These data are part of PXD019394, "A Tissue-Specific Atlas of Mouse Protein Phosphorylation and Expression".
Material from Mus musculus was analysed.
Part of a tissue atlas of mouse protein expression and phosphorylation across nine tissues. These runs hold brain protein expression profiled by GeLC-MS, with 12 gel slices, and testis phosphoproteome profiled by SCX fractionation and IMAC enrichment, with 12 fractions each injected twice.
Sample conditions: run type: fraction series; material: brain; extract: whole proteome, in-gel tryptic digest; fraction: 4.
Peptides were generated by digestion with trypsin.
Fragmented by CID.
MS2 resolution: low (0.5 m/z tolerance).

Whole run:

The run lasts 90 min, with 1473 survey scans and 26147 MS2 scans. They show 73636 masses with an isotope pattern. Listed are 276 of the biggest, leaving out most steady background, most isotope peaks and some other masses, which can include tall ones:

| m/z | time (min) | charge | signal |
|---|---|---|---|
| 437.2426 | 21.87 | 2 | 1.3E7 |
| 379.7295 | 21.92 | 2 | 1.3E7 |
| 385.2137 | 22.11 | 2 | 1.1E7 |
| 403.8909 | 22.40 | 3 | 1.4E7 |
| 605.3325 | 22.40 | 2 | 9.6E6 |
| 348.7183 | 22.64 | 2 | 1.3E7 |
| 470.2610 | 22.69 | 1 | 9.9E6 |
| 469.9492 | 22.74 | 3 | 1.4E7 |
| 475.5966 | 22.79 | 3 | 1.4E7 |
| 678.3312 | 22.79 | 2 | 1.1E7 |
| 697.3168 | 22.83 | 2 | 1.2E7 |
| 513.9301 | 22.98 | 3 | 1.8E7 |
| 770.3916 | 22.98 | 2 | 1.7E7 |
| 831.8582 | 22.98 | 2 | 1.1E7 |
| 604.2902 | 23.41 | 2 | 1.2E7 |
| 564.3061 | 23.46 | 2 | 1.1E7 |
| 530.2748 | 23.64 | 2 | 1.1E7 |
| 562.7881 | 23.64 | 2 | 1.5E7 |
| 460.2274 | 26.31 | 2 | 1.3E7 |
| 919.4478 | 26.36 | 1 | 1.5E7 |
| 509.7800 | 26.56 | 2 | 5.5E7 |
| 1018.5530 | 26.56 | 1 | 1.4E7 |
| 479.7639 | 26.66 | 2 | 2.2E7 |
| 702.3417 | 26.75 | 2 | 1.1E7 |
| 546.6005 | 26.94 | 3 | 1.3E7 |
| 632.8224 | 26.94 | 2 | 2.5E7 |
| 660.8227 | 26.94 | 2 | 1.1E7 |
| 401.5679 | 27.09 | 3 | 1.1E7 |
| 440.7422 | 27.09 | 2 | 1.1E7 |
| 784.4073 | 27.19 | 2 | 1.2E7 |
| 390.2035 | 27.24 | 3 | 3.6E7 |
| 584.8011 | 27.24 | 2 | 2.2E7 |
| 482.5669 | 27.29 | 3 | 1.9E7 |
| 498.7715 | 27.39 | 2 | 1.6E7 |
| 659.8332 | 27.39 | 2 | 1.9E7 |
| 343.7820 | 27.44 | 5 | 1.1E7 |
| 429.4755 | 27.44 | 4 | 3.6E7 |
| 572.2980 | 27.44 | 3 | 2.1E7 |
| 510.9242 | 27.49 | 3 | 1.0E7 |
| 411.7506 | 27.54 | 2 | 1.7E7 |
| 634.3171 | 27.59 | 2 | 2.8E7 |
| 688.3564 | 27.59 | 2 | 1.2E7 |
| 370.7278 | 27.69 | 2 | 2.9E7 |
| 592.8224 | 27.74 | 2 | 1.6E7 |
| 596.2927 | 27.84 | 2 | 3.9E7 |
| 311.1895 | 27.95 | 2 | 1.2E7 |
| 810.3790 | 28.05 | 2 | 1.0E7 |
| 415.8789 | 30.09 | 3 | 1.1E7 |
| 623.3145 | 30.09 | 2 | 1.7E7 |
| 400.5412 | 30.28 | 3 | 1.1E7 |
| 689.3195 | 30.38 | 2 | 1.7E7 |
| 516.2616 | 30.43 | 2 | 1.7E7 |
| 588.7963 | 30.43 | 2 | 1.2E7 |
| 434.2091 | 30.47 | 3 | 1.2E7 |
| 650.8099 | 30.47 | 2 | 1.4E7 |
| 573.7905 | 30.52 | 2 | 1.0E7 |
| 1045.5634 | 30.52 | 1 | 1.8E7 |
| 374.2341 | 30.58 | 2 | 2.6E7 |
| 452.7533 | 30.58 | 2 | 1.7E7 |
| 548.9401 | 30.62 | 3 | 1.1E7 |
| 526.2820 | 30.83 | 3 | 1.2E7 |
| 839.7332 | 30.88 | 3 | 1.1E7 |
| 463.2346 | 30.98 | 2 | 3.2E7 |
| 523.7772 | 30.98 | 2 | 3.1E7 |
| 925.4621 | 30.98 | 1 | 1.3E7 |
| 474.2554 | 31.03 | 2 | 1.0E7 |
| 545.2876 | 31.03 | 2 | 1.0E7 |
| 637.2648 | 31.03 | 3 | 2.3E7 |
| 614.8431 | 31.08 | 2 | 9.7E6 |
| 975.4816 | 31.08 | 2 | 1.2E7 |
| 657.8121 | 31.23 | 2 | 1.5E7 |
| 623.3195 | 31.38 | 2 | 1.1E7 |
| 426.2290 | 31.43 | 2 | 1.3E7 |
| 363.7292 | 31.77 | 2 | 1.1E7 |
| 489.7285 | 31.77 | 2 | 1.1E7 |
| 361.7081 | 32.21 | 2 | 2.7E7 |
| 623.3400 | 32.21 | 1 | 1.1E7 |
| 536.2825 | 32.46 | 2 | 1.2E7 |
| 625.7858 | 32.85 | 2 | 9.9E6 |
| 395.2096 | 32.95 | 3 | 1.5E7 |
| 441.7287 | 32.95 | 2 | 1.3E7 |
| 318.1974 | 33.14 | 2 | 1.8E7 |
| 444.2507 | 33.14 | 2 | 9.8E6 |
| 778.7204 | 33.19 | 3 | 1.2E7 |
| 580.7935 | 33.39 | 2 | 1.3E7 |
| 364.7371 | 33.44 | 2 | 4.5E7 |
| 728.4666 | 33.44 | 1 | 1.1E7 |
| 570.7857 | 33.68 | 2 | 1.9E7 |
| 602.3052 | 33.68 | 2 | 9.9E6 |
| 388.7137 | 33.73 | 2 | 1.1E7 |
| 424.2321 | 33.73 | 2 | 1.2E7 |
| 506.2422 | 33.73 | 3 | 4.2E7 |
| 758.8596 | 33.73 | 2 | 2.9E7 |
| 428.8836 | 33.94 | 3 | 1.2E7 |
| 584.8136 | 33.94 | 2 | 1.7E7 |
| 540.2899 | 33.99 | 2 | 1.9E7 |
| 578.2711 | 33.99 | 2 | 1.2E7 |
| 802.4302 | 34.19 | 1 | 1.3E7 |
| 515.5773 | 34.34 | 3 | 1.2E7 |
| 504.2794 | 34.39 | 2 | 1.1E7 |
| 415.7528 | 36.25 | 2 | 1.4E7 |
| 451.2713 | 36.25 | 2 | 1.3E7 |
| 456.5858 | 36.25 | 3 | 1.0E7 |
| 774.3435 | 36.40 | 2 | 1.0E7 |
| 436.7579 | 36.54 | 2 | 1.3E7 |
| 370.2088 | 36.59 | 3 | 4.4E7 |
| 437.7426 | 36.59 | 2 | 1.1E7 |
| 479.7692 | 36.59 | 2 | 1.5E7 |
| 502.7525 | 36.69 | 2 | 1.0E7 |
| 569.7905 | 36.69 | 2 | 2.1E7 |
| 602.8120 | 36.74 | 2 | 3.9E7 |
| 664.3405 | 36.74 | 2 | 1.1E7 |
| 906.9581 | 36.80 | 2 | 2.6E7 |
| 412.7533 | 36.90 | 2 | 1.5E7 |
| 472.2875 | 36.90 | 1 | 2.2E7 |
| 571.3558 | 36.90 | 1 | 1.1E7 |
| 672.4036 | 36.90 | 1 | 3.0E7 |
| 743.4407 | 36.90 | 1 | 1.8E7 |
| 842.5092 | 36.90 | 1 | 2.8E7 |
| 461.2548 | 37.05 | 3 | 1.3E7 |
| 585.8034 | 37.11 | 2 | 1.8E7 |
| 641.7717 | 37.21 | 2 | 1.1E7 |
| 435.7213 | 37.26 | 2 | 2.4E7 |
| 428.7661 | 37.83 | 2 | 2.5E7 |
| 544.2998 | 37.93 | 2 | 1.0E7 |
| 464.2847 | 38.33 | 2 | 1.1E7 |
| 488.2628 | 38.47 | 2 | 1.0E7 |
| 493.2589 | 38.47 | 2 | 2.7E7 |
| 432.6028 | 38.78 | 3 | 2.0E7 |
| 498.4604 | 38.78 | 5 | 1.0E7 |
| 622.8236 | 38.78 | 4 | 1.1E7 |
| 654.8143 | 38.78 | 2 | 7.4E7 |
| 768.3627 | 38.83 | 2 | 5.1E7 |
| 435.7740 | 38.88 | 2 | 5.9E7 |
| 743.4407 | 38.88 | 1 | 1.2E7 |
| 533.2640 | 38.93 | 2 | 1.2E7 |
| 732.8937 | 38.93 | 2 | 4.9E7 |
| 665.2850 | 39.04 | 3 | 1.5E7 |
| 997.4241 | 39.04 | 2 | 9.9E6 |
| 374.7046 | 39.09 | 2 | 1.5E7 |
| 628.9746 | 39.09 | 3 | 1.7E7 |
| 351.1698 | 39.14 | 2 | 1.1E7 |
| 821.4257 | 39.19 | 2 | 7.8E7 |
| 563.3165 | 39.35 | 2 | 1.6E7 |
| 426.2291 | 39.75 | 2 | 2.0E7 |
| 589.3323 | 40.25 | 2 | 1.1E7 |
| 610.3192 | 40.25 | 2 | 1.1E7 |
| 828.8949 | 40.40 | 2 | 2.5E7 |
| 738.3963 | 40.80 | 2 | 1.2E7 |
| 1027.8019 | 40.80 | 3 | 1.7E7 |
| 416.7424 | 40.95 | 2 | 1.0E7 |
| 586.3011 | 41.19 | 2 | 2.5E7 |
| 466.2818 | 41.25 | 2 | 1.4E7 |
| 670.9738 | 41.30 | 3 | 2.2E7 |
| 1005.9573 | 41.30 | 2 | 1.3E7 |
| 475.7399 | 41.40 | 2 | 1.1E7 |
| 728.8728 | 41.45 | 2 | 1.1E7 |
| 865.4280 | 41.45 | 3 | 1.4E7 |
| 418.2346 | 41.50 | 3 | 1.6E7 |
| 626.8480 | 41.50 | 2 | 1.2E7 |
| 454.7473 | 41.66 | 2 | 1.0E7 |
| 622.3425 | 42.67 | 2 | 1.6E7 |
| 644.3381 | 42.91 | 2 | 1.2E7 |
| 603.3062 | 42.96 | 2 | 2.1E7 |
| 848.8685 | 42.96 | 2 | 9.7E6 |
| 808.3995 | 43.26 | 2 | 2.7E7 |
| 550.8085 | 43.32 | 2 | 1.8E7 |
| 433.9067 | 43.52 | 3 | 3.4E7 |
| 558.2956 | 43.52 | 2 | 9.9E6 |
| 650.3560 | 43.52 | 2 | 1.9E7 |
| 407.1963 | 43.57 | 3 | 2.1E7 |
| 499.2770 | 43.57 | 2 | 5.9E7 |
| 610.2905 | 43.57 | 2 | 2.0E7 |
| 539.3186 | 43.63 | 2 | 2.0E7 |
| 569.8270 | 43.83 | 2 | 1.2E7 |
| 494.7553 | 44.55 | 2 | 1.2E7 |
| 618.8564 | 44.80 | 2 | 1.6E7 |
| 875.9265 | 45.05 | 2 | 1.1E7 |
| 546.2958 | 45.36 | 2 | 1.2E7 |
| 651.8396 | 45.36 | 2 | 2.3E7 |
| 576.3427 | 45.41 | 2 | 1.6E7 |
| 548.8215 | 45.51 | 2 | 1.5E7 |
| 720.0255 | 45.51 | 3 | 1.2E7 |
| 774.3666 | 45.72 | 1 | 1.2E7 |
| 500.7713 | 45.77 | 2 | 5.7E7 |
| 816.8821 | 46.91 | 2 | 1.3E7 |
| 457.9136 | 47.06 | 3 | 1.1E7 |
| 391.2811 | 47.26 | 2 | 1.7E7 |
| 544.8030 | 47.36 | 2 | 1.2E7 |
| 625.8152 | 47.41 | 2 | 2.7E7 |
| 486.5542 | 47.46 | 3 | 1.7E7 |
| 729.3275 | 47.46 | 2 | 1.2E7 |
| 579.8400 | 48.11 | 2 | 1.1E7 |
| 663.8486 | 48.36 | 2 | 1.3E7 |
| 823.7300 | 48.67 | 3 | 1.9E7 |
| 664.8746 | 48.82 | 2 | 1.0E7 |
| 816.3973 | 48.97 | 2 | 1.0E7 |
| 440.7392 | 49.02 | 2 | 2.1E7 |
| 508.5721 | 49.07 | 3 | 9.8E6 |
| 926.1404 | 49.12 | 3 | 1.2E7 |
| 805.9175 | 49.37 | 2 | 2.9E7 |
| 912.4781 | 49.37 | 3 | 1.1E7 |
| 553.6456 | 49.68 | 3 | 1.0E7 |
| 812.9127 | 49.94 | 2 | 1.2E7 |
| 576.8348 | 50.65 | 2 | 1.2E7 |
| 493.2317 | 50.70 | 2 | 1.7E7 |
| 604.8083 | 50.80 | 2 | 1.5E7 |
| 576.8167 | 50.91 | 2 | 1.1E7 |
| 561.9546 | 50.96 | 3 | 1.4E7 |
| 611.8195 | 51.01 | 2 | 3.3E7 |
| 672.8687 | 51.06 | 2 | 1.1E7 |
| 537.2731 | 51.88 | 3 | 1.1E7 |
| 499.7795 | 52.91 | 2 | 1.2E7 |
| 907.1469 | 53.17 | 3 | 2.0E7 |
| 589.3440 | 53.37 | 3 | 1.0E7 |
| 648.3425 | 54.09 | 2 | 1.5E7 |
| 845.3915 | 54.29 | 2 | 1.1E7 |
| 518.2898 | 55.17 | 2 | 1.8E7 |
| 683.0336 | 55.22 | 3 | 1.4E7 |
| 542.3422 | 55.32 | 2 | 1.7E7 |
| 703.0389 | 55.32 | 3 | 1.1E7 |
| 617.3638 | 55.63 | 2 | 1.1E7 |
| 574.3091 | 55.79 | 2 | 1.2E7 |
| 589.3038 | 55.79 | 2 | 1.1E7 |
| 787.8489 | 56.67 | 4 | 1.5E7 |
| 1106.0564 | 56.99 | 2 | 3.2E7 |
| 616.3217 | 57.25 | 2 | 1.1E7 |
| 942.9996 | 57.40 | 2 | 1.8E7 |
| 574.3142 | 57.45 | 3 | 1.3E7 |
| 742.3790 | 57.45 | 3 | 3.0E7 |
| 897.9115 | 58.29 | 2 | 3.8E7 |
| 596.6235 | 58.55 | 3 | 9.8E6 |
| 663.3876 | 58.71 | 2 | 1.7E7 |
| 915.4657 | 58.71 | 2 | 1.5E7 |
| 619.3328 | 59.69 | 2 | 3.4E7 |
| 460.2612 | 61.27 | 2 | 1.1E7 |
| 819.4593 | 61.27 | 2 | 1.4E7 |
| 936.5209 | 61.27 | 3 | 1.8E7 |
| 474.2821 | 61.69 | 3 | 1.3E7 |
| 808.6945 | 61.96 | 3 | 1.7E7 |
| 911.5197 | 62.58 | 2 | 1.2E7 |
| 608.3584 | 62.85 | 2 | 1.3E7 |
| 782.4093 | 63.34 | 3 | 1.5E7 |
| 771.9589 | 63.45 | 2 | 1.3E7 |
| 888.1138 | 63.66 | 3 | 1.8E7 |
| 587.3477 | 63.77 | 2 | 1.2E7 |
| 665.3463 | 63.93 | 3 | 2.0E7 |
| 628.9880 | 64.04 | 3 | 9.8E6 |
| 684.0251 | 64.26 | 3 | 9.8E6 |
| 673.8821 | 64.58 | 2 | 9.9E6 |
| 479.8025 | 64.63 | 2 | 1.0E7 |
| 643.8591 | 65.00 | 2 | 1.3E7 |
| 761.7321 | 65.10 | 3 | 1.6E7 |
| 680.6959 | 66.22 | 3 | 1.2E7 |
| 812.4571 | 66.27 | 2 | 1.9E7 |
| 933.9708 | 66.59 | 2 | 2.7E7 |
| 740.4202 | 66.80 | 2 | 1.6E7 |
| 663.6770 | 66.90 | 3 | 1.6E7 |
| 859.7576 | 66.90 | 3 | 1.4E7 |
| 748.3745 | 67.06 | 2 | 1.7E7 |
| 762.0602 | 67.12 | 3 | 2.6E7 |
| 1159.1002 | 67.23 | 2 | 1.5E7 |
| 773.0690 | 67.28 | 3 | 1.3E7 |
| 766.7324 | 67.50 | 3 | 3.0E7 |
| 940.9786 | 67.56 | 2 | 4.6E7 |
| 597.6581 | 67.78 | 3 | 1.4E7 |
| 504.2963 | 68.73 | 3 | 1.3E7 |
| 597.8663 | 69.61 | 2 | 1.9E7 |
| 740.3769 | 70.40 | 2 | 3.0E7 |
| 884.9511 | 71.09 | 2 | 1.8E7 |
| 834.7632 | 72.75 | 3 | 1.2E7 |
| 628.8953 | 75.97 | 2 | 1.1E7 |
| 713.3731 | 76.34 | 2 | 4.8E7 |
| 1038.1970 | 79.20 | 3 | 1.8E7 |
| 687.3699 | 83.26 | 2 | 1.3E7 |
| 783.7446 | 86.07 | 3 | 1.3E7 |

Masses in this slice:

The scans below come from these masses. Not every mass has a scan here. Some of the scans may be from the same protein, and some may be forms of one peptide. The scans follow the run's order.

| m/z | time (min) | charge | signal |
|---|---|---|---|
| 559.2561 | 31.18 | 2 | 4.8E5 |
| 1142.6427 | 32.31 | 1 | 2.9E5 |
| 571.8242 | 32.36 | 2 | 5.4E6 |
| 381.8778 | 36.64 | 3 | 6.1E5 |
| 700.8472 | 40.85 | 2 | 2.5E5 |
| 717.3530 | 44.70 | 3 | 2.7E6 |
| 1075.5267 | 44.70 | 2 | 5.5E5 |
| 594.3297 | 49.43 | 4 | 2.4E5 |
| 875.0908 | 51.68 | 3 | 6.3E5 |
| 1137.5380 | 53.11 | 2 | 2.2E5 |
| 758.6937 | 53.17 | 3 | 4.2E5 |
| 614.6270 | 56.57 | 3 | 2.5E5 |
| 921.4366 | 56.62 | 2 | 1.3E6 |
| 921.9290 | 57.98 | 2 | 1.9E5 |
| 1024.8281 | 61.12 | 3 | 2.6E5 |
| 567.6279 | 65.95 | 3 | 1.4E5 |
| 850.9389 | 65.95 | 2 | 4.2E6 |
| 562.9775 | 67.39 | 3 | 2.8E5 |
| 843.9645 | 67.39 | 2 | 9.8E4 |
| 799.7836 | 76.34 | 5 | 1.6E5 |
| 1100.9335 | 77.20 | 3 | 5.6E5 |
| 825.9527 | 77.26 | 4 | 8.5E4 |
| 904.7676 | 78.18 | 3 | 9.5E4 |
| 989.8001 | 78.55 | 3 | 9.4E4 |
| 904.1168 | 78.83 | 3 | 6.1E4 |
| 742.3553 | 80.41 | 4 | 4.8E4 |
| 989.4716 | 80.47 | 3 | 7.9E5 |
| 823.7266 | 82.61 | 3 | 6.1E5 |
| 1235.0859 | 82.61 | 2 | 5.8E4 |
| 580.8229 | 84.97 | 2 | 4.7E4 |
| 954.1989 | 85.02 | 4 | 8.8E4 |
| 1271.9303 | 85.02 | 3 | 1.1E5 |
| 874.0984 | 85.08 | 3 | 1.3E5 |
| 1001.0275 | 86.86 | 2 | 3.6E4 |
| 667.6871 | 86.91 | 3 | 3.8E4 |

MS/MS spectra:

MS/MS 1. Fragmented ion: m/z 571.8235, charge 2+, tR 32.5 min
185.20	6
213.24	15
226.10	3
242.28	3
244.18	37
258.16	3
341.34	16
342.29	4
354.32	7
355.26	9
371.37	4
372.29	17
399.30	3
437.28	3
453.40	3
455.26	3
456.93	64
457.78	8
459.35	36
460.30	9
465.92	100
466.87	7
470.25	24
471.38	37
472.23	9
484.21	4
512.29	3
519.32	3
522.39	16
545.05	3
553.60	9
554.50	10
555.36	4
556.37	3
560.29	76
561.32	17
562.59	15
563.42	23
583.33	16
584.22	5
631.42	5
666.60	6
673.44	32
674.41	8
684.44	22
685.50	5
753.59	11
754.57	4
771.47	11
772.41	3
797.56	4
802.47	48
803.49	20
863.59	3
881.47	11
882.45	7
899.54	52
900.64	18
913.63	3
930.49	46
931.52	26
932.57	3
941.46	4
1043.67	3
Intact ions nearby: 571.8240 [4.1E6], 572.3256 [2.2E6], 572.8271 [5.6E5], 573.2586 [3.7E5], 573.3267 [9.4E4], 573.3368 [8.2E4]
Fragment annotation: 899.54 is b8; 244.18 is y2; 459.35 is y4; 684.44 is b6 or y6; 900.64 is b8 13C; 372.29 is y3; 771.47 is b7; 881.47 is b8-H2O; 460.30 is y4 13C; 355.26 is y3-NH3; 354.32 is y3-H2O; 772.41 is b7 13C
Candidate: LSEEPKSKPK
Confidence: 98%
Competing matches: none in contention

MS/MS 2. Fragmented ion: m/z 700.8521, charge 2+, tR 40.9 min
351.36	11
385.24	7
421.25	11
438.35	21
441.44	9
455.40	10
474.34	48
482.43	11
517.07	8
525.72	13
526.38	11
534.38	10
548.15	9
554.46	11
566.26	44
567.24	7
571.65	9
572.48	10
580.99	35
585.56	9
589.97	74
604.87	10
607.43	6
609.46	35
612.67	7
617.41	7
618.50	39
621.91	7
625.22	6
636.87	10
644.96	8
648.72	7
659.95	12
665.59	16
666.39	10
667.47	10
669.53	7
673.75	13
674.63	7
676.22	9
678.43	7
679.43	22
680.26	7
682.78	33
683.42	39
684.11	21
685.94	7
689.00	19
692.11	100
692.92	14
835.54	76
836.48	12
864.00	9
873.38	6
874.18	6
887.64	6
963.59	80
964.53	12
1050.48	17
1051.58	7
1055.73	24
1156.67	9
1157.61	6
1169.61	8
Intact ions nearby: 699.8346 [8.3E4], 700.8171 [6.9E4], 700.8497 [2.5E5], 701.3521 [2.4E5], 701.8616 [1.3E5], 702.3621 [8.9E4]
Fragment annotation: 692.11 is prec-H2O++; 963.59 is b9; 835.54 is b8; 589.97 is b11++; 566.26 is y5; 618.50 is b12++; 438.35 is y4; 1050.48 is b10; 665.59 is y6 or b6; 836.48 is b8 13C; 964.53 is b9 13C; 421.25 is y4-NH3; 351.36 is y3; 1051.58 is b10 13C; 621.91 is y11++; 567.24 is y5 13C; 873.38 is y8
Candidate: SAQLQHAVQSQGF
Confidence: 99%
Competing matches: none in contention

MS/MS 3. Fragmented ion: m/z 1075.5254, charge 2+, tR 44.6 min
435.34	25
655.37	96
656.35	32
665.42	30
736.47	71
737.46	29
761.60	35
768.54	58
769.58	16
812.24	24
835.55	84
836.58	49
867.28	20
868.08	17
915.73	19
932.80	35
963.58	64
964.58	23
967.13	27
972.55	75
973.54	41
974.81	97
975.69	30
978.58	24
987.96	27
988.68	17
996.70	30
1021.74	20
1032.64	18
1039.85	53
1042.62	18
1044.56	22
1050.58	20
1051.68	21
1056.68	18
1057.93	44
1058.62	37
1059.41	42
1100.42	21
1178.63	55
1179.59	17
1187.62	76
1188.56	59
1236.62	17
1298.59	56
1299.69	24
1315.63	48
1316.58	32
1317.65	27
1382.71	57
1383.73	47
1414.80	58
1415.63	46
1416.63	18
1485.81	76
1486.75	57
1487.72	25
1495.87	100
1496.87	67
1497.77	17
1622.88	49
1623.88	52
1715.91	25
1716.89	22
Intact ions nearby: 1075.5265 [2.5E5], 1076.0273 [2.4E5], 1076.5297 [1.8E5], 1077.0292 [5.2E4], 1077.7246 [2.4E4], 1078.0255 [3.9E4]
Relative to scan 2, this peptide measures about 749.35 Da heavier. Shared peaks include scan 2's b8, b9 and b10. Shifted by that mass, divided by the ion's charge: scan 2's y4 to 1187.62 (y10 here), y5 to 1315.63 (y11 here), y8 to 1622.88 (y14 here), y11++ to 996.70 (y17++ here).
Fragment annotation: 1495.87 is b14; 655.37 is y5; 835.55 is b8; 1187.62 is y10; 1485.81 is y13; 972.55 is y8; 736.47 is b7; 1496.87 is b14 13C; 963.58 is b9; 1188.56 is y10 13C; 768.54 is y6; 1414.80 is y12; 1486.75 is y13 13C; 1382.71 is b13; 1178.63 is b11; 1623.88 is y14 13C; 836.58 is b8 13C; 1622.88 is y14; 1315.63 is y11; 1383.73 is b13 13C; 1415.63 is y12 13C; 973.54 is y8 13C; 932.80 is y16++; 1316.58 is y11 13C; 656.35 is y5 13C; 665.42 is b6; 996.70 is y17++; 737.46 is b7 13C; 1715.91 is b16; 435.34 is y3; 812.24 is y14++; 964.58 is b9 13C; 1716.89 is b16 13C; 1050.58 is b10; 1032.64 is b10-H2O; 1179.59 is b11 13C; 769.58 is y6 13C
Candidate: SAQLQHAVQSQGFIGYC[Carbamidomethyl]QK
Confidence: 99%
Competing matches: none in contention

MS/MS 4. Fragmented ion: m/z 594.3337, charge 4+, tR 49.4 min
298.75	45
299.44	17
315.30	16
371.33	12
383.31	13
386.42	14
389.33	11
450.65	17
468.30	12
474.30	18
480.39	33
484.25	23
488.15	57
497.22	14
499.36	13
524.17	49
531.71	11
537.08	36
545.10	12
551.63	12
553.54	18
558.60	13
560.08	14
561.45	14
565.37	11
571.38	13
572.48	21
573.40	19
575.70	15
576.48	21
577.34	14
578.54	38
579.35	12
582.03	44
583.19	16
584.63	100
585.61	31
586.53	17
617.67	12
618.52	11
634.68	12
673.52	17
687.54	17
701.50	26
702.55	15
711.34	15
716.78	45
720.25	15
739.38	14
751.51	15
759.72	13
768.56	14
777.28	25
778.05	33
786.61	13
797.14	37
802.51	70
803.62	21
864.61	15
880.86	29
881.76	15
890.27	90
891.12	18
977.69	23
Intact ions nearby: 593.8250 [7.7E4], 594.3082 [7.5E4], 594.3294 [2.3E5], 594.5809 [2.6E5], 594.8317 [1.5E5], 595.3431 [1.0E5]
Fragment annotation: no assignments
Candidate: unassigned

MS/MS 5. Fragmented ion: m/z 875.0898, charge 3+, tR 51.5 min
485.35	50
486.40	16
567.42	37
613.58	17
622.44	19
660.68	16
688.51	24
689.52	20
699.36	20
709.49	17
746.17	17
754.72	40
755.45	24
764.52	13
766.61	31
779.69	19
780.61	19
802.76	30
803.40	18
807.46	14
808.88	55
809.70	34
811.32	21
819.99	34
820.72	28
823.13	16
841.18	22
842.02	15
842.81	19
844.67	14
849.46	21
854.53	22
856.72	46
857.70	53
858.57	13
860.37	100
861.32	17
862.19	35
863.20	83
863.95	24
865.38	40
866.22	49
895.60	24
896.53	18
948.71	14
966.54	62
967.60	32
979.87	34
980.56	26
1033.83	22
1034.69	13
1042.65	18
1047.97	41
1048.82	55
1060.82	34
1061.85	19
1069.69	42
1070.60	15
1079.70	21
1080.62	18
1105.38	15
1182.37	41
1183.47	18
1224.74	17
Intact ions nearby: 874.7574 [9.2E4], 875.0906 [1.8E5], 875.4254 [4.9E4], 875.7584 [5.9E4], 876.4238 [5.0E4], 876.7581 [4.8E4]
Fragment annotation: 966.54 is y9; 808.88 is y22+++; 485.35 is y4; 1069.69 is b20++; 1047.97 is y19++; 865.38 is y16++; 979.87 is y18++; 967.60 is y9 13C; 766.61 is y7; 895.60 is y8; 1079.70 is y10; 699.36 is y19+++; 622.44 is y5; 1080.62 is y10 13C; 1224.74 is b23++; 709.49 is y6; 486.40 is y4 13C
Candidate: TPSELHNDNFSLSTIAEGSHPNVR picked at isotope +1
Confidence: 75%
Competing matches: TPSELHNDN[Deamidated]FSLSTIAEGSHPNVR (10%)
Deamidation and a 13C precursor both add about 1 Da.

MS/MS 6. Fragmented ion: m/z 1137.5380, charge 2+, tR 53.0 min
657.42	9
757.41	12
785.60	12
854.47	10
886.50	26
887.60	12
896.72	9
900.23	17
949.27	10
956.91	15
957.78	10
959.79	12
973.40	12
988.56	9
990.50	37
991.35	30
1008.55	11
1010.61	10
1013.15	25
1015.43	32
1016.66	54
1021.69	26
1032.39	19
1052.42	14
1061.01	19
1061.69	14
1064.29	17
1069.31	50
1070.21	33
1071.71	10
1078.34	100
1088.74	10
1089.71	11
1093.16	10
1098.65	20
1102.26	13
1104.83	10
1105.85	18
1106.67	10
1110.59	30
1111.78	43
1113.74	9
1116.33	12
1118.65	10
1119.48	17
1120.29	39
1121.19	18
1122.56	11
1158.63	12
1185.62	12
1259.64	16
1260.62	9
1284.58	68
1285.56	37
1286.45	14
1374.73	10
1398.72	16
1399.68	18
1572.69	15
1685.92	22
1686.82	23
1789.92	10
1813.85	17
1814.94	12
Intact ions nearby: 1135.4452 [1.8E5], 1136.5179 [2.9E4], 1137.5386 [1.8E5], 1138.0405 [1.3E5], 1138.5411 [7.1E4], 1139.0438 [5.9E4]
Fragment annotation: 1078.34 is b20++; 1284.58 is b13; 1016.66 is y19++; 990.50 is y8; 1285.56 is b13 13C; 1015.43 is b10; 1110.59 is b11-H2O; 991.35 is y8 13C; 1686.82 is b16 13C; 1685.92 is b16; 1813.85 is b17; 1398.72 is b14; 1259.64 is y11; 1572.69 is b15; 757.41 is a8; 1185.62 is b12; 973.40 is y8-NH3; 1814.94 is b17 13C; 1789.92 is y16; 1374.73 is y12; 657.42 is b7; 1260.62 is y11 13C
Candidate: LEGGKGDQDDLGVNC[Propionamide]LQNNLT
Confidence: 90%
Competing matches: none in contention

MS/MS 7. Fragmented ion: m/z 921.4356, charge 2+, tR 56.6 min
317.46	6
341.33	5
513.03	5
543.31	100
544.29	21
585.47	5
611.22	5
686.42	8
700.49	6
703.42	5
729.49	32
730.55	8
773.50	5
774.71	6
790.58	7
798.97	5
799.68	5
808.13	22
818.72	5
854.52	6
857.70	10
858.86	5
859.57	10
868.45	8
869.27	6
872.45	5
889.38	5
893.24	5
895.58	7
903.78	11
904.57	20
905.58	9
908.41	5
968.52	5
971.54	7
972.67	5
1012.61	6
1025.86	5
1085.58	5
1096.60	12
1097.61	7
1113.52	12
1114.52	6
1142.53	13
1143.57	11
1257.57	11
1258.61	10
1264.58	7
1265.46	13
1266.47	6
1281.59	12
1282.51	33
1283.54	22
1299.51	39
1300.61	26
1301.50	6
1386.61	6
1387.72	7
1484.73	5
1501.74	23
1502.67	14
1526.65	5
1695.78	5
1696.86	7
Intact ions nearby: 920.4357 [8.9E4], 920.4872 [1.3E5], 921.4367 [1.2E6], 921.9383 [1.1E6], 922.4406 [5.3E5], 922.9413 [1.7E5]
Fragment annotation: 543.31 is y5; 1299.51 is b11; 1282.51 is b11-NH3; 729.49 is y6; 1300.61 is b11 13C; 1501.74 is y13; 1283.54 is b11-NH3 13C; 808.13 is y14++; 544.29 is y5 13C; 1502.67 is y13 13C; 1142.53 is y10; 1113.52 is b10; 1281.59 is b11-H2O; 1096.60 is b10-NH3; 1257.57 is y11; 1143.57 is y10 13C; 1258.61 is y11 13C; 857.70 is y7; 730.55 is y6 13C; 1097.61 is b10-NH3 13C; 971.54 is y8; 1387.72 is y12 13C; 1114.52 is b10 13C; 1386.61 is y12; 317.46 is y3; 700.49 is b6; 854.52 is b8-NH3; 1484.73 is y13-NH3; 1695.78 is b15; 585.47 is b5; 858.86 is y7 13C; 968.52 is b9-NH3; 972.67 is y8 13C; 341.33 is b3
Candidate: NLIDEDGNNQWPEGLK
Confidence: 99%
Competing matches: none in contention

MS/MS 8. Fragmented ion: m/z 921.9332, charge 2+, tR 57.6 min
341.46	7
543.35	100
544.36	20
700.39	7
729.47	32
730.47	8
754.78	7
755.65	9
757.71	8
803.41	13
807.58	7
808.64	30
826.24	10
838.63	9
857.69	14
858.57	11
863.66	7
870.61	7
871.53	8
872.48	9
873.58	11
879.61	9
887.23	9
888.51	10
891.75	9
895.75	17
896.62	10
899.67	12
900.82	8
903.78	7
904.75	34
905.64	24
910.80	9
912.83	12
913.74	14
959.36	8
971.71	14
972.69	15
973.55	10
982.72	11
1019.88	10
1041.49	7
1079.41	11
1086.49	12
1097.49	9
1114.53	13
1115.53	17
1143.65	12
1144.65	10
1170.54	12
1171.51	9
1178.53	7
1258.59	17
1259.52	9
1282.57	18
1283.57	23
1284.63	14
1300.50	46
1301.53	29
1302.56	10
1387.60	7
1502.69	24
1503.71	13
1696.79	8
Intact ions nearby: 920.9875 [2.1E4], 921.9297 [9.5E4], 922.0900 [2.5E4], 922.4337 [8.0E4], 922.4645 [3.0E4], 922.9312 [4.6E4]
Against scan 7, this peptide measures about 1.00 Da heavier. The peaks in common include that scan's b3, b6, y5 and y6.
Fragment annotation: 543.35 is y5; 1300.50 is b11; 729.47 is y6; 808.64 is y14++; 1301.53 is b11 13C; 1502.69 is y13; 1283.57 is b11-NH3; 544.36 is y5 13C; 1282.57 is b11-H2O; 1258.59 is y11; 1284.63 is b11-NH3 13C; 1114.53 is b10; 1503.71 is y13 13C; 912.83 is prec-H2O++; 1143.65 is y10; 1086.49 is y9; 1144.65 is y10 13C; 1259.52 is y11 13C; 1097.49 is b10-NH3; 872.48 is b8; 1696.79 is b15; 730.47 is y6 13C; 700.39 is b6; 341.46 is b3; 1387.60 is y12
Candidate: NLIDEDGN[Deamidated]NQWPEGLK
Confidence: 55%
Competing matches: NLIDEDGNN[Deamidated]QWPEGLK (25%); NLIDEDGNNQ[Deamidated]WPEGLK (20%)
These differ only in where the modification sits.

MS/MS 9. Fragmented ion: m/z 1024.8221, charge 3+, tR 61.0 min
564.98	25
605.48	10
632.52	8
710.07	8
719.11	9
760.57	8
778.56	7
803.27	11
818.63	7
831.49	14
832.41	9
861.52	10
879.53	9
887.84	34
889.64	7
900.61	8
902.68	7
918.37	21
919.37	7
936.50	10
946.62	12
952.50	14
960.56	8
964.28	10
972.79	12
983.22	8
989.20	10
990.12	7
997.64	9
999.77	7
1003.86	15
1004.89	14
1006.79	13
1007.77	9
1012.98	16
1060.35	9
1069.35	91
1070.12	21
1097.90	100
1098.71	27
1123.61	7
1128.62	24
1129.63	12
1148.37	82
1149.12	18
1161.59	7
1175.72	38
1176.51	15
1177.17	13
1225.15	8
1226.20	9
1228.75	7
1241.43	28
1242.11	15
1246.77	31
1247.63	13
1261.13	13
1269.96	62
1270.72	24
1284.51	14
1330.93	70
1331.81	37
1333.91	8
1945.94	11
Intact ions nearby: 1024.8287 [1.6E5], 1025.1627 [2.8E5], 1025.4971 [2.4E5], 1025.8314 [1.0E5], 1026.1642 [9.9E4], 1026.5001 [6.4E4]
Fragment annotation: 1097.90 is y20++; 1069.35 is y19++; 1148.37 is y21++; 1269.96 is y23++; 1241.43 is y22++; 564.98 is y10++; 1128.62 is y10; 918.37 is b9-H2O; 831.49 is y7; 952.50 is y26+++; 972.79 is b18++; 1129.63 is y10 13C; 936.50 is b9; 861.52 is b8-H2O; 605.48 is y5; 879.53 is b8; 832.41 is y7 13C; 1333.91 is y24++; 889.64 is y24+++; 902.68 is y8; 778.56 is b7
Candidate: AFTSQGWTGPPDSQELLEPEAPEPHPVR
Confidence: 90%
Competing matches: none in contention

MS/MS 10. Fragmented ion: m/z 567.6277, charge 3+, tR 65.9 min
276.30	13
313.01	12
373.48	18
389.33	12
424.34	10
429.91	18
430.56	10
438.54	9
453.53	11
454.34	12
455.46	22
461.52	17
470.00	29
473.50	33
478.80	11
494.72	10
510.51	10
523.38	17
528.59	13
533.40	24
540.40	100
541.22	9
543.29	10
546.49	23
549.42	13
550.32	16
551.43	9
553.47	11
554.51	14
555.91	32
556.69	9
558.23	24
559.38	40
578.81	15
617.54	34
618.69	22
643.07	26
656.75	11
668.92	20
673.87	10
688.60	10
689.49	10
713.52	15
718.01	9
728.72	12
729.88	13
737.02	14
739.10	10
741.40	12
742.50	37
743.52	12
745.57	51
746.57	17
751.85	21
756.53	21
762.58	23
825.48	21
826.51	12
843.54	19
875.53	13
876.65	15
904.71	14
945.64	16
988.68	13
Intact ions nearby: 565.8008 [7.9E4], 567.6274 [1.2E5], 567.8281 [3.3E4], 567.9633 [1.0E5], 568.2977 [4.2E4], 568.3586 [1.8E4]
Fragment annotation: 745.57 is y6; 742.50 is y14-H2O++; 617.54 is y5; 473.50 is y8++; 825.48 is b9-H2O; 756.53 is b8; 843.54 is b9; 373.48 is y6++; 746.57 is y6 13C; 945.64 is y8; 713.52 is b14++; 276.30 is y2; 389.33 is y3; 826.51 is b9-H2O 13C; 478.80 is b10++
Candidate: AQDGSSPLSLQDLIEK
Confidence: 99%
Competing matches: none in contention

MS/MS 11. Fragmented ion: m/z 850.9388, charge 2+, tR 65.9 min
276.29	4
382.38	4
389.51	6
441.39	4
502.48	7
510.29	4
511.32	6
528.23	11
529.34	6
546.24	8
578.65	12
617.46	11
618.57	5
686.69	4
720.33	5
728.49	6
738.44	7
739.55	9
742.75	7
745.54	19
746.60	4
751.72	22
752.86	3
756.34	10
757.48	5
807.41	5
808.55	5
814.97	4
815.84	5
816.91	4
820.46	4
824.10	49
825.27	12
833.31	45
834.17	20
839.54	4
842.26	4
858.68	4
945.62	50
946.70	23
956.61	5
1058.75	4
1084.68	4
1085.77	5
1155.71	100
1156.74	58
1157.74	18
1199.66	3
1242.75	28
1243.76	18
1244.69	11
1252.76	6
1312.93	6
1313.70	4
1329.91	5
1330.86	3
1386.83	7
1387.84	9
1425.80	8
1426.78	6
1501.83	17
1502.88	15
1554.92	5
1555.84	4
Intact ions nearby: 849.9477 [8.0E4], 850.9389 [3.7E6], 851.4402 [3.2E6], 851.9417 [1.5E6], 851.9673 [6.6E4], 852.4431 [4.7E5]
Same neutral mass as scan 10, in a different charge state and at about the same time. Shared peaks include that scan's b8, y2, y5, y6 and y8.
Fragment annotation: 1155.71 is y10; 1156.74 is y10 13C; 945.62 is y8; 1242.75 is y11; 946.70 is y8 13C; 751.72 is y14++; 745.54 is y6; 1243.76 is y11 13C; 1501.83 is y14; 1502.88 is y14 13C; 578.65 is y10++; 528.23 is b6-H2O; 617.46 is y5; 756.34 is b8; 546.24 is b6; 1425.80 is b14; 738.44 is b8-H2O; 1386.83 is y13; 502.48 is y4; 1426.78 is b14 13C; 618.57 is y5 13C; 757.48 is b8 13C; 956.61 is b10; 1329.91 is y12; 1554.92 is b15; 858.68 is y7; 746.60 is y6 13C; 1555.84 is b15 13C; 1058.75 is y9; 1084.68 is b11; 276.29 is y2; 1330.86 is y12 13C; 1199.66 is b12
Candidate: AQDGSSPLSLQDLIEK
Confidence: 99%
Competing matches: none in contention

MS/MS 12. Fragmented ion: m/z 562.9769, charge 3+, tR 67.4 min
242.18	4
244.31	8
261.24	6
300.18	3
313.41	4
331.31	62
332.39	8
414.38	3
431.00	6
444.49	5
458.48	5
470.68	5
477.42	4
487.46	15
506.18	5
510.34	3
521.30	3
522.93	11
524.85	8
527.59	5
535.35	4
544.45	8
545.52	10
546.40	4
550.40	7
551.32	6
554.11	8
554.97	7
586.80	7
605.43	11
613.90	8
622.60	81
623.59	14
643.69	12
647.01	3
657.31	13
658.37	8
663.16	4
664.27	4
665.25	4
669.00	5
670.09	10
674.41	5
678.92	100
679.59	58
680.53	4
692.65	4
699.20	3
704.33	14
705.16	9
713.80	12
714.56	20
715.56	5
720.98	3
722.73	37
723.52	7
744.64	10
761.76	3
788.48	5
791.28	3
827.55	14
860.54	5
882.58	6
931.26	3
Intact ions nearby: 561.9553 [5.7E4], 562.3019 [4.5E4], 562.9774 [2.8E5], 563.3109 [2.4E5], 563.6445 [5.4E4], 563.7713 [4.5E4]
Fragment annotation: 678.92 is b12++; 622.60 is b11++; 331.31 is y3; 722.73 is b13++; 714.56 is y7; 487.46 is b8++; 827.55 is y8; 643.69 is y6; 522.93 is b9++; 670.09 is b12-H2O++; 244.31 is y2; 431.00 is b7++; 444.49 is y4; 715.56 is y7 13C; 860.54 is b7
Candidate: RQELDAFLAQALSPK
Confidence: 99%
Competing matches: none in contention

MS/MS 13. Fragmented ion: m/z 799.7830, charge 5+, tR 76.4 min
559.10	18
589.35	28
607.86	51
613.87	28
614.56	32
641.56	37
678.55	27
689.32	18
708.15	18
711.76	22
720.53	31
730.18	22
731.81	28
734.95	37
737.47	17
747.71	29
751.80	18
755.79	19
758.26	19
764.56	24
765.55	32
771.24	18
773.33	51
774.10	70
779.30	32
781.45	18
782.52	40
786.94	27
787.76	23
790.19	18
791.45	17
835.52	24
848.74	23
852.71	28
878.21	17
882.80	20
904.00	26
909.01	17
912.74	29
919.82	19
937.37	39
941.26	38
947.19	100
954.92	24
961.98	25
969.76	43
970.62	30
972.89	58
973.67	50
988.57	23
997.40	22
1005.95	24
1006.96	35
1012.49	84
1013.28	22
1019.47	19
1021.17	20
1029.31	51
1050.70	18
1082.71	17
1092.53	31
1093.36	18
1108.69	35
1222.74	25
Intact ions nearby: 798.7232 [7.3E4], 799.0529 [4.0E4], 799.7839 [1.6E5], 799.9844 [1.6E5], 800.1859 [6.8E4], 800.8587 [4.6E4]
Fragment annotation: 1029.31 is y17++; 969.76 is b17++; 782.52 is b14++; 720.53 is y5; 1092.53 is b29+++; 731.81 is b13++; 589.35 is y4
Candidate: MHC[Carbamidomethyl]SGLAWHPDVATQM[Oxidation]VLASEDDRLPVIQMWDLR picked at isotope +1
Confidence: 60%
Competing matches: M[Oxidation]HC[Carbamidomethyl]SGLAWHPDVATQMVLASEDDRLPVIQMWDLR picked at isotope +1 (15%); MHC[Carbamidomethyl]SGLAWHPDVATQM[Oxidation]VLASEDDRLPVIQ[Deamidated]MWDLR (10%)

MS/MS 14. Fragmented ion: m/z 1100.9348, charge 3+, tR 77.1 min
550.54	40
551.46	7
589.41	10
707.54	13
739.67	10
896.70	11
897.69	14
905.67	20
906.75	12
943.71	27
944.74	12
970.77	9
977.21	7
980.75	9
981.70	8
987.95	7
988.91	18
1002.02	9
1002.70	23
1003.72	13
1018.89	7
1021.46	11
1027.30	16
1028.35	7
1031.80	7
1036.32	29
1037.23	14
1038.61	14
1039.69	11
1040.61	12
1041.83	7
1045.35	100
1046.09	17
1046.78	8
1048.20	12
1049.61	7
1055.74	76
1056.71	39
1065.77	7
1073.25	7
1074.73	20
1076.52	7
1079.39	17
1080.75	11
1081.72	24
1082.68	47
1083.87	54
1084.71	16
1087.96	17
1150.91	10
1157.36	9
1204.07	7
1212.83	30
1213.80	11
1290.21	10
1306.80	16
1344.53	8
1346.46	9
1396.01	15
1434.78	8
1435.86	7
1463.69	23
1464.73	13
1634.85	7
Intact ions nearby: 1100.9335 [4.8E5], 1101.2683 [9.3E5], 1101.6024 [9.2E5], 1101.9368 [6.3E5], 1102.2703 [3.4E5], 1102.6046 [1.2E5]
Fragment annotation: 1045.35 is b20++; 1082.68 is y11-NH3; 550.54 is y11++; 1212.83 is y12; 1036.32 is b20-H2O++; 1081.72 is y11-H2O; 1002.70 is y10; 1463.69 is b14; 905.67 is y9; 988.91 is b19++; 1396.01 is b27++; 1003.72 is y10 13C; 707.54 is y7; 1464.73 is b14 13C; 1040.61 is y20++; 906.75 is y9 13C; 1213.80 is y12 13C; 896.70 is b9; 1346.46 is b26++; 1031.80 is y20-H2O++
Candidate: HGLSSVDSLPLDELPSTVQLLPPPTPVPAPAR
Confidence: 90%
Competing matches: none in contention

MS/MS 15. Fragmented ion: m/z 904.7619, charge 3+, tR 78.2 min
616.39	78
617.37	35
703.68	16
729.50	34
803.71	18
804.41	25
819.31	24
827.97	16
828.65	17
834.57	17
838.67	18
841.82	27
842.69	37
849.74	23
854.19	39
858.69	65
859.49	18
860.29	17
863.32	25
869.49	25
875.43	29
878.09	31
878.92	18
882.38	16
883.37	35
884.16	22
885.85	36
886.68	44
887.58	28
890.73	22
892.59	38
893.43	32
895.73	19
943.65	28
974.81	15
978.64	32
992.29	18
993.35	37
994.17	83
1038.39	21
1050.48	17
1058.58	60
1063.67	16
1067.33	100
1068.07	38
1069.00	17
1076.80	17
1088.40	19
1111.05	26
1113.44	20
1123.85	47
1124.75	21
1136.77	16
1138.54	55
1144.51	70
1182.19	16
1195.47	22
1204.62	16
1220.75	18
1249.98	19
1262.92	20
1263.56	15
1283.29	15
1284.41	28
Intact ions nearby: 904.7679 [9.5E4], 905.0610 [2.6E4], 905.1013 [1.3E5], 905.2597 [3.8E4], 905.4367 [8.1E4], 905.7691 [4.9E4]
Fragment annotation: 1067.33 is y18++; 616.39 is y5; 1058.58 is y9; 1123.85 is y19++; 993.35 is y17++; 617.37 is y5 13C; 729.50 is y6; 943.65 is y8; 1262.92 is y21++; 828.65 is y7; 703.68 is y12++; 827.97 is b14++
Candidate: GMDYLFSQHDLSFLDDVIPEKDK
Confidence: 90%
Competing matches: none in contention

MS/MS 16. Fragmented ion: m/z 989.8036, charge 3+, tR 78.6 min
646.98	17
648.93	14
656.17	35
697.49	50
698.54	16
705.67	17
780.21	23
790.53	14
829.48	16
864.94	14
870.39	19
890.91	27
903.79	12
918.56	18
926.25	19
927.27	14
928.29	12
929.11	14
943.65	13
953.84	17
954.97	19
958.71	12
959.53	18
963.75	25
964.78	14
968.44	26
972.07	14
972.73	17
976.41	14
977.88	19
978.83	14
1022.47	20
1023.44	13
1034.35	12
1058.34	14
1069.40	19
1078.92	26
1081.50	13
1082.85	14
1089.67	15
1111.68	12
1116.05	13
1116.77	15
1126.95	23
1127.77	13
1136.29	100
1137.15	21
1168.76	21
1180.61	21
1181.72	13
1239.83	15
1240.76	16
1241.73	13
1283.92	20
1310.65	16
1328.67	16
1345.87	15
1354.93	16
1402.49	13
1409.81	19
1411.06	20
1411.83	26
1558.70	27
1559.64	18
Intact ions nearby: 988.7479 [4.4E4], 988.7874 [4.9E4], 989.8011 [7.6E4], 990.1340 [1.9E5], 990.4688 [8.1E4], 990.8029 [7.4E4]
Fragment annotation: 1136.29 is y20++; 697.49 is b6; 656.17 is b12++; 1558.70 is y13; 780.21 is y13++; 1409.81 is b13; 1559.64 is y13 13C; 918.56 is y8; 705.67 is b13++; 1310.65 is b12 or y11-H2O; 1328.67 is y11; 698.54 is b6 13C; 1354.93 is b24++; 829.48 is y14++; 1239.83 is b11; 1089.67 is b19++; 790.53 is y7; 864.94 is y15++; 929.11 is y16++; 1081.50 is y9; 1111.68 is b10
Candidate: HFADLLPGFLQAVN[Deamidated]DSC[Carbamidomethyl]YQNDDSVLK
Confidence: 75%
Competing matches: HFADLLPGFLQAVNDSC[Carbamidomethyl]YQNDDSVLK picked at isotope +1 (10%)
Deamidation and a 13C precursor both add about 1 Da.

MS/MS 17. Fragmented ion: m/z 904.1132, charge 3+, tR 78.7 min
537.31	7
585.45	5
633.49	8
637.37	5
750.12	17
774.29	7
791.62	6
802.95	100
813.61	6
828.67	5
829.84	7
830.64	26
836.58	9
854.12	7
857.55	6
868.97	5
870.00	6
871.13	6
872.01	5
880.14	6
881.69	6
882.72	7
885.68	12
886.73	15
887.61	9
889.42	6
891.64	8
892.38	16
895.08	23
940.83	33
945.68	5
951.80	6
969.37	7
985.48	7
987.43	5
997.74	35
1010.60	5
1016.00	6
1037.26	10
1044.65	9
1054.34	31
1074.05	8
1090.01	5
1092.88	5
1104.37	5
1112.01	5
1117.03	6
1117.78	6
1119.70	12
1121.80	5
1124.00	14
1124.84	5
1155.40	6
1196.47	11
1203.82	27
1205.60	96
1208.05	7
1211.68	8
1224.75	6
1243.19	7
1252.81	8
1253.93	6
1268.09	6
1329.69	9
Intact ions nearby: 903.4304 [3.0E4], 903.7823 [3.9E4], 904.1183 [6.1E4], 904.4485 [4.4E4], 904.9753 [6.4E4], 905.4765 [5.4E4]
Fragment annotation: 997.74 is y17++; 940.83 is y16++; 1054.34 is y18++; 750.12 is y12++; 892.38 is y15++
Candidate: SDTPAMLNPAN[Deamidated]VPTHLMVLC[Carbamidomethyl]C[Carbamidomethyl]VLR
Confidence: 70%
Competing matches: SDTPAMLN[Deamidated]PANVPTHLMVLC[Carbamidomethyl]C[Carbamidomethyl]VLR (5%); SDTPAMLNPANVPTHLMVLC[Carbamidomethyl]C[Carbamidomethyl]VLR picked at isotope +1 (5%)

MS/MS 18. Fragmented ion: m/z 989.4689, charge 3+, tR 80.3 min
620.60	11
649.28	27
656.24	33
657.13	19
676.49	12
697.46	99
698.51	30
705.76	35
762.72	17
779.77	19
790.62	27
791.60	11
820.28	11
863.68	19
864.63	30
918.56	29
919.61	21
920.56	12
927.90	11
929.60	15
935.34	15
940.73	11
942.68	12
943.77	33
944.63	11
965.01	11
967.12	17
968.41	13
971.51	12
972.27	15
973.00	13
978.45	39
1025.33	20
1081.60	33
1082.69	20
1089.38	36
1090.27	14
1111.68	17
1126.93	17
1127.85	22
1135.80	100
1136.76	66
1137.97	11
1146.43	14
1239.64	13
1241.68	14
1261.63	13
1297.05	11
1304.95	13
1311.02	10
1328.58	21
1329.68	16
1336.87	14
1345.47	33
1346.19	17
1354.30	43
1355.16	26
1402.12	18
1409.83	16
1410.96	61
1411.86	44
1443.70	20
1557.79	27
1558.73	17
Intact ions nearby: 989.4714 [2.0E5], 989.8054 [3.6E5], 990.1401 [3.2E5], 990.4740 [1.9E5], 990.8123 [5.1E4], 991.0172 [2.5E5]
Fragment annotation: 1135.80 is y20++; 697.46 is b6; 1410.96 is b25++; 1354.30 is b24++; 1089.38 is b19++; 705.76 is b13++; 1081.60 is y9; 656.24 is b12++; 943.77 is b17++; 698.51 is b6 13C; 864.63 is y15++; 918.56 is y8; 1557.79 is y13; 790.62 is y7; 919.61 is y8 13C; 1328.58 is y11; 1082.69 is y9 13C; 1443.70 is y12; 1025.33 is b18++; 863.68 is b16++; 762.72 is b14++; 1111.68 is b10; 1558.73 is y13 13C; 1409.83 is b13; 1329.68 is y11 13C; 1241.68 is y10; 1146.43 is b20++; 1304.95 is b23++; 1239.64 is b11 or y22-H2O++; 676.49 is y6; 620.60 is b11++; 791.60 is y7 13C
Candidate: HFADLLPGFLQAVNDSC[Carbamidomethyl]YQNDDSVLK
Confidence: 99%
Competing matches: none in contention

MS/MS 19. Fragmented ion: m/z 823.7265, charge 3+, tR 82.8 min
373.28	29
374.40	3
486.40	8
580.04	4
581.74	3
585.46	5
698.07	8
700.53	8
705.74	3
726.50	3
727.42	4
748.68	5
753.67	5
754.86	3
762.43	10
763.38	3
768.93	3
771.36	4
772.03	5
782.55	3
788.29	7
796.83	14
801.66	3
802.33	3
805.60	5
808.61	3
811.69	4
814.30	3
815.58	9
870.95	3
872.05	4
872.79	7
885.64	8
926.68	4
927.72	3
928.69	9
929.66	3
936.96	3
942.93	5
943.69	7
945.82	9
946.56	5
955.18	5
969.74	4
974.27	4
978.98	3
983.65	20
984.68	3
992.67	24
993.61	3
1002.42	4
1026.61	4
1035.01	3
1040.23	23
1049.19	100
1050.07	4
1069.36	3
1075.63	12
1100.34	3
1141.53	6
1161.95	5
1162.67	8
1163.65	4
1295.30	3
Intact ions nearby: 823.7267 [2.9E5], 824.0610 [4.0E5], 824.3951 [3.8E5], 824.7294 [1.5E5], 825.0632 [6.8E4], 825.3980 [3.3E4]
Compared with scan 15, the neutral mass is about 243.11 Da lighter. Shifted by that mass: that scan's y5 to 373.28 (y3 here), y6 to 486.40 (y4 here), y7 to 585.46 (y5 here), y8 to 700.53 (y6 here), y9 to 815.58 (y7 here).
Fragment annotation: 1049.19 is b18++; 373.28 is y3; 992.67 is b17++; 1040.23 is b18-H2O++; 983.65 is b17-H2O++; 1075.63 is y9; 762.43 is b13-H2O++; 815.58 is y7; 928.69 is y8; 945.82 is y16++; 486.40 is y4; 698.07 is b12++; 1162.67 is y10; 700.53 is y6; 885.64 is b15++; 585.46 is y5; 727.42 is b6; 872.05 is y15++; 1163.65 is y10 13C; 929.66 is y8 13C; 374.40 is y3 13C
Candidate: GMDYLFSQHDLSFLDDVIPEK
Confidence: 99%
Competing matches: none in contention

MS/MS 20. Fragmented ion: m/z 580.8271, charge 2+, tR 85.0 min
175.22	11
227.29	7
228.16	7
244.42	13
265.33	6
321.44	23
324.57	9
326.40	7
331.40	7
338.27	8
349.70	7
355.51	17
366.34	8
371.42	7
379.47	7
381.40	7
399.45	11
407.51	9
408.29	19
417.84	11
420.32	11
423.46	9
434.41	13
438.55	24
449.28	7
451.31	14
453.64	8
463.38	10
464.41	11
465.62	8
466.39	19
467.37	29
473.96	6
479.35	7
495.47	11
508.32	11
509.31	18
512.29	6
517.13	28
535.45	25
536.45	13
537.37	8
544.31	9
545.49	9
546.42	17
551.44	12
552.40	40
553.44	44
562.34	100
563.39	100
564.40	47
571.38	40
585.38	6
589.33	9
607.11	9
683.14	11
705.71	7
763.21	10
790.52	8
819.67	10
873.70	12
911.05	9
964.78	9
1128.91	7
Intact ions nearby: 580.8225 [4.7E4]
Fragment annotation: no assignments
Candidate: not identified

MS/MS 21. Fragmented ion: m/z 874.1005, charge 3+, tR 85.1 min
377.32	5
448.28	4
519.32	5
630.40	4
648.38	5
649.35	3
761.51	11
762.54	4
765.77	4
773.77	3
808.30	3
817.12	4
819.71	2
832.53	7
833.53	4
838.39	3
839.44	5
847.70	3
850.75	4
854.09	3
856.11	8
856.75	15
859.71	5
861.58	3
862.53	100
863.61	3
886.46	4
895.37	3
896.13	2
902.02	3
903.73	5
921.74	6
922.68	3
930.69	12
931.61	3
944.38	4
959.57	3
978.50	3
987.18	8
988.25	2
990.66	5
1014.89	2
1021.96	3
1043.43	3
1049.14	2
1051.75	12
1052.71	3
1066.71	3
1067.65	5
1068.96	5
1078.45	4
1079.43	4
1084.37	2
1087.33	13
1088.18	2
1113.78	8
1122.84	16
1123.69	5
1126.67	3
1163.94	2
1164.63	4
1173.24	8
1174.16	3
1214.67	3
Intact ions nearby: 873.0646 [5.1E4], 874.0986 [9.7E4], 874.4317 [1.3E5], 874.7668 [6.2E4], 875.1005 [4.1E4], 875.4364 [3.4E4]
Fragment annotation: 1122.84 is b22++; 1087.33 is b21++; 1051.75 is b20++; 930.69 is b18++; 761.51 is y7; 987.18 is b19++; 832.53 is y8; 377.32 is y3; 648.38 is y6; 990.66 is y10; 519.32 is y5; 833.53 is y8 13C; 630.40 is y6-H2O; 448.28 is y4; 762.54 is y7 13C; 649.35 is y6 13C
Candidate: QEELGDLVDKEMAATSAAIEAATTR
Confidence: 90%
Competing matches: none in contention

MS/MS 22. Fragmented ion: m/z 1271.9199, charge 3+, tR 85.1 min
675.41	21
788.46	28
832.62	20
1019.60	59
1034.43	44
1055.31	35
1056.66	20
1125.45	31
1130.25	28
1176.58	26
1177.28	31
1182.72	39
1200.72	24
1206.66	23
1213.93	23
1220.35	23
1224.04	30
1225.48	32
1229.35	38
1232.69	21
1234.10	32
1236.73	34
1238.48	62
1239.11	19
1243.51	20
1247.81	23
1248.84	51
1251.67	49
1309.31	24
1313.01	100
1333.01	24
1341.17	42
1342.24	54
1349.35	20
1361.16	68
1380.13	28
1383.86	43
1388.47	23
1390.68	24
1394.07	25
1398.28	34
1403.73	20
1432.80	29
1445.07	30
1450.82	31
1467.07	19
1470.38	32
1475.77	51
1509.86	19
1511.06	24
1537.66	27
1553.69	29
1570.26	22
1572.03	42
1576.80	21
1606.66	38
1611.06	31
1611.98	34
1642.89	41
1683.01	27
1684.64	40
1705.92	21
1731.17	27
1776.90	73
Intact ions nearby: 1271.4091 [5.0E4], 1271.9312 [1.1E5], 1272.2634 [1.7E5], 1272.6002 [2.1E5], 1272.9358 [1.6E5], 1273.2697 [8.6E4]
Fragment annotation: 1776.90 is b17; 1019.60 is y18++; 1034.43 is y9; 1684.64 is y15; 1182.72 is b22++; 1055.31 is y19++; 788.46 is y7; 1537.66 is y14; 1394.07 is y25-H2O++; 1390.68 is b13 or b26++; 1333.01 is b25++; 1206.66 is y11; 1570.26 is b29++; 1705.92 is b16; 675.41 is y6; 1576.80 is b15; 1056.66 is b20-H2O++
Candidate: GPLPGVEFVLEHDGEEAPQQFSEDGDFVIDNLEGK
Confidence: 90%
Competing matches: none in contention

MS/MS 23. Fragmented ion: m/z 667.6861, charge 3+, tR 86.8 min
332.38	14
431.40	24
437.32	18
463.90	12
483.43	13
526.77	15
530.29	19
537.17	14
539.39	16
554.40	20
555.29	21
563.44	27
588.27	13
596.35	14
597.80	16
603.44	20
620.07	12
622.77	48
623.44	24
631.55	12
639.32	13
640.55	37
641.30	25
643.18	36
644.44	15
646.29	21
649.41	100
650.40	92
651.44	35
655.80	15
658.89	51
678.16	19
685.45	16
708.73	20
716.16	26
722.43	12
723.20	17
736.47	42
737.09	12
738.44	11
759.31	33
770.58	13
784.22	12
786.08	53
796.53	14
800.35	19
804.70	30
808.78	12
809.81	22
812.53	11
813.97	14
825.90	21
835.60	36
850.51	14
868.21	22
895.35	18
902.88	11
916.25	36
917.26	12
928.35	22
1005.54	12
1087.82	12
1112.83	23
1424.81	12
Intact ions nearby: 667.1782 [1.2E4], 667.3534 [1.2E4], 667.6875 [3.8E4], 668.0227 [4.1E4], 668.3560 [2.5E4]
Fragment annotation: 786.08 is b16++; 622.77 is b13++; 736.47 is b15++; 643.18 is y6 or b7; 835.60 is b17++; 916.25 is y18++; 431.40 is y4; 623.44 is y12++; 928.35 is b19++; 530.29 is y5
Candidate: AVGWGATIMVDAADLVVQGK
Confidence: 90%
Competing matches: none in contention

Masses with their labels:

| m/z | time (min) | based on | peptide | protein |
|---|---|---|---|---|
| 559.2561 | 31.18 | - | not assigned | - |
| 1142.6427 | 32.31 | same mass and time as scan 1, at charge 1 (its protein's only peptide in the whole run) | LSEEPKSKPK | Frmd7 (rests on one peptide) |
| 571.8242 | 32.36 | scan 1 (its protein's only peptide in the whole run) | LSEEPKSKPK | Frmd7 (rests on one peptide) |
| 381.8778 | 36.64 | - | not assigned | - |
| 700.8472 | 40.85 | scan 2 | SAQLQHAVQSQGF | Sec31a |
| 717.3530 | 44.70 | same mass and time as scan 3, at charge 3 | SAQLQHAVQSQGFIGYC[Carbamidomethyl]QK | Sec31a |
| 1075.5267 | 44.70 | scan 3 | SAQLQHAVQSQGFIGYC[Carbamidomethyl]QK | Sec31a |
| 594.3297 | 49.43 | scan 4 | not assigned | - |
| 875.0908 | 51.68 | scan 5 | TPSELHNDNFSLSTIAEGSHPNVR picked at isotope +1 (uncertain) | Cspg5 |
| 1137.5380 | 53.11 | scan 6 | LEGGKGDQDDLGVNC[Propionamide]LQNNLT | Cspg5 |
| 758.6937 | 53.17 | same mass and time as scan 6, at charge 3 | LEGGKGDQDDLGVNC[Propionamide]LQNNLT | Cspg5 |
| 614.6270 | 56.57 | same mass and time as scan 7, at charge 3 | NLIDEDGNNQWPEGLK | Ipo5 |
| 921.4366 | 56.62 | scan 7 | NLIDEDGNNQWPEGLK | Ipo5 |
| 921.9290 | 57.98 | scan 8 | NLIDEDGN[Deamidated]NQWPEGLK (site uncertain) | Ipo5 |
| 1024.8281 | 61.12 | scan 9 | AFTSQGWTGPPDSQELLEPEAPEPHPVR | Prrt3 |
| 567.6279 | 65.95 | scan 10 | AQDGSSPLSLQDLIEK | Sec31a |
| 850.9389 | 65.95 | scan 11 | AQDGSSPLSLQDLIEK | Sec31a |
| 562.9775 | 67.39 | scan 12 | RQELDAFLAQALSPK | FAM120A |
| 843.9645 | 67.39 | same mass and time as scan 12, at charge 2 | RQELDAFLAQALSPK | FAM120A |
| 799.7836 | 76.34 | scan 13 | MHC[Carbamidomethyl]SGLAWHPDVATQM[Oxidation]VLASEDDRLPVIQMWDLR picked at isotope +1 (modification uncertain) | Sec31a |
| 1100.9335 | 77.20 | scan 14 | HGLSSVDSLPLDELPSTVQLLPPPTPVPAPAR | Prrt3 |
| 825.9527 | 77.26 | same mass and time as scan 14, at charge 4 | HGLSSVDSLPLDELPSTVQLLPPPTPVPAPAR | Prrt3 |
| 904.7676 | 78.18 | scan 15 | GMDYLFSQHDLSFLDDVIPEKDK | Slc4a4 |
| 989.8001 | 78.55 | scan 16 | HFADLLPGFLQAVN[Deamidated]DSC[Carbamidomethyl]YQNDDSVLK (uncertain) | Ipo5 |
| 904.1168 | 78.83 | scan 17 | SDTPAMLNPAN[Deamidated]VPTHLMVLC[Carbamidomethyl]C[Carbamidomethyl]VLR (modification uncertain) | FAM120A |
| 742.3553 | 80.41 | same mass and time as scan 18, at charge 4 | HFADLLPGFLQAVNDSC[Carbamidomethyl]YQNDDSVLK | Ipo5 |
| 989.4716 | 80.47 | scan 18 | HFADLLPGFLQAVNDSC[Carbamidomethyl]YQNDDSVLK | Ipo5 |
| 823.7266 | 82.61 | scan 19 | GMDYLFSQHDLSFLDDVIPEK | Slc4a4 |
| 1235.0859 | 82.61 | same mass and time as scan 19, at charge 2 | GMDYLFSQHDLSFLDDVIPEK | Slc4a4 |
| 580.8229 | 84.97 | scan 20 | not assigned | - |
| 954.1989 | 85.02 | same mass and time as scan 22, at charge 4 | GPLPGVEFVLEHDGEEAPQQFSEDGDFVIDNLEGK | Igsf1 |
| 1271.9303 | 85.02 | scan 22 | GPLPGVEFVLEHDGEEAPQQFSEDGDFVIDNLEGK | Igsf1 |
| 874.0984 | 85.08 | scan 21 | QEELGDLVDKEMAATSAAIEAATTR | Hip1 |
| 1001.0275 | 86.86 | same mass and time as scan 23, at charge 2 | AVGWGATIMVDAADLVVQGK | Hip1 |
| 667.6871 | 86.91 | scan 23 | AVGWGATIMVDAADLVVQGK | Hip1 |

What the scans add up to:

- Scans 2, 3, 10, 11 and 13: 4 peptides of Protein transport protein Sec31A (Sec31a, Q3UPL0). These scans cover residues 214-247, 441-459 and 707-722 of its 1230 residues.
- Scans 5 and 6: 2 peptides of Chondroitin sulfate proteoglycan 5 (Cspg5, Q71M36). These scans cover residues 465-488 and 546-566 of its 566 residues.
- Scans 7, 8, 16 and 18: 2 peptides of Importin-5 (Ipo5, Q8BKC5). These scans cover residues 119-134 and 213-238 of its 1097 residues.
- Scans 9 and 14: 2 peptides of Proline-rich transmembrane protein 3 (Prrt3, Q6PE13). These scans cover residues 111-138 and 913-944 of its 971 residues.
- Scans 12 and 17: 2 peptides of Constitutive coactivator of PPAR-gamma-like protein 1 (FAM120A, Q6A0A9). These scans cover residues 695-718 and 731-745 of its 1112 residues.
- Scans 15 and 19: 2 peptides of Electrogenic sodium bicarbonate cotransporter 1 (Slc4a4, O88343). These scans cover residues 989-1011 of its 1079 residues.
- Scans 21 and 23: 2 peptides of Huntingtin-interacting protein 1 (Hip1, Q8VD75). These scans cover residues 768-792 and 870-889 of its 1029 residues.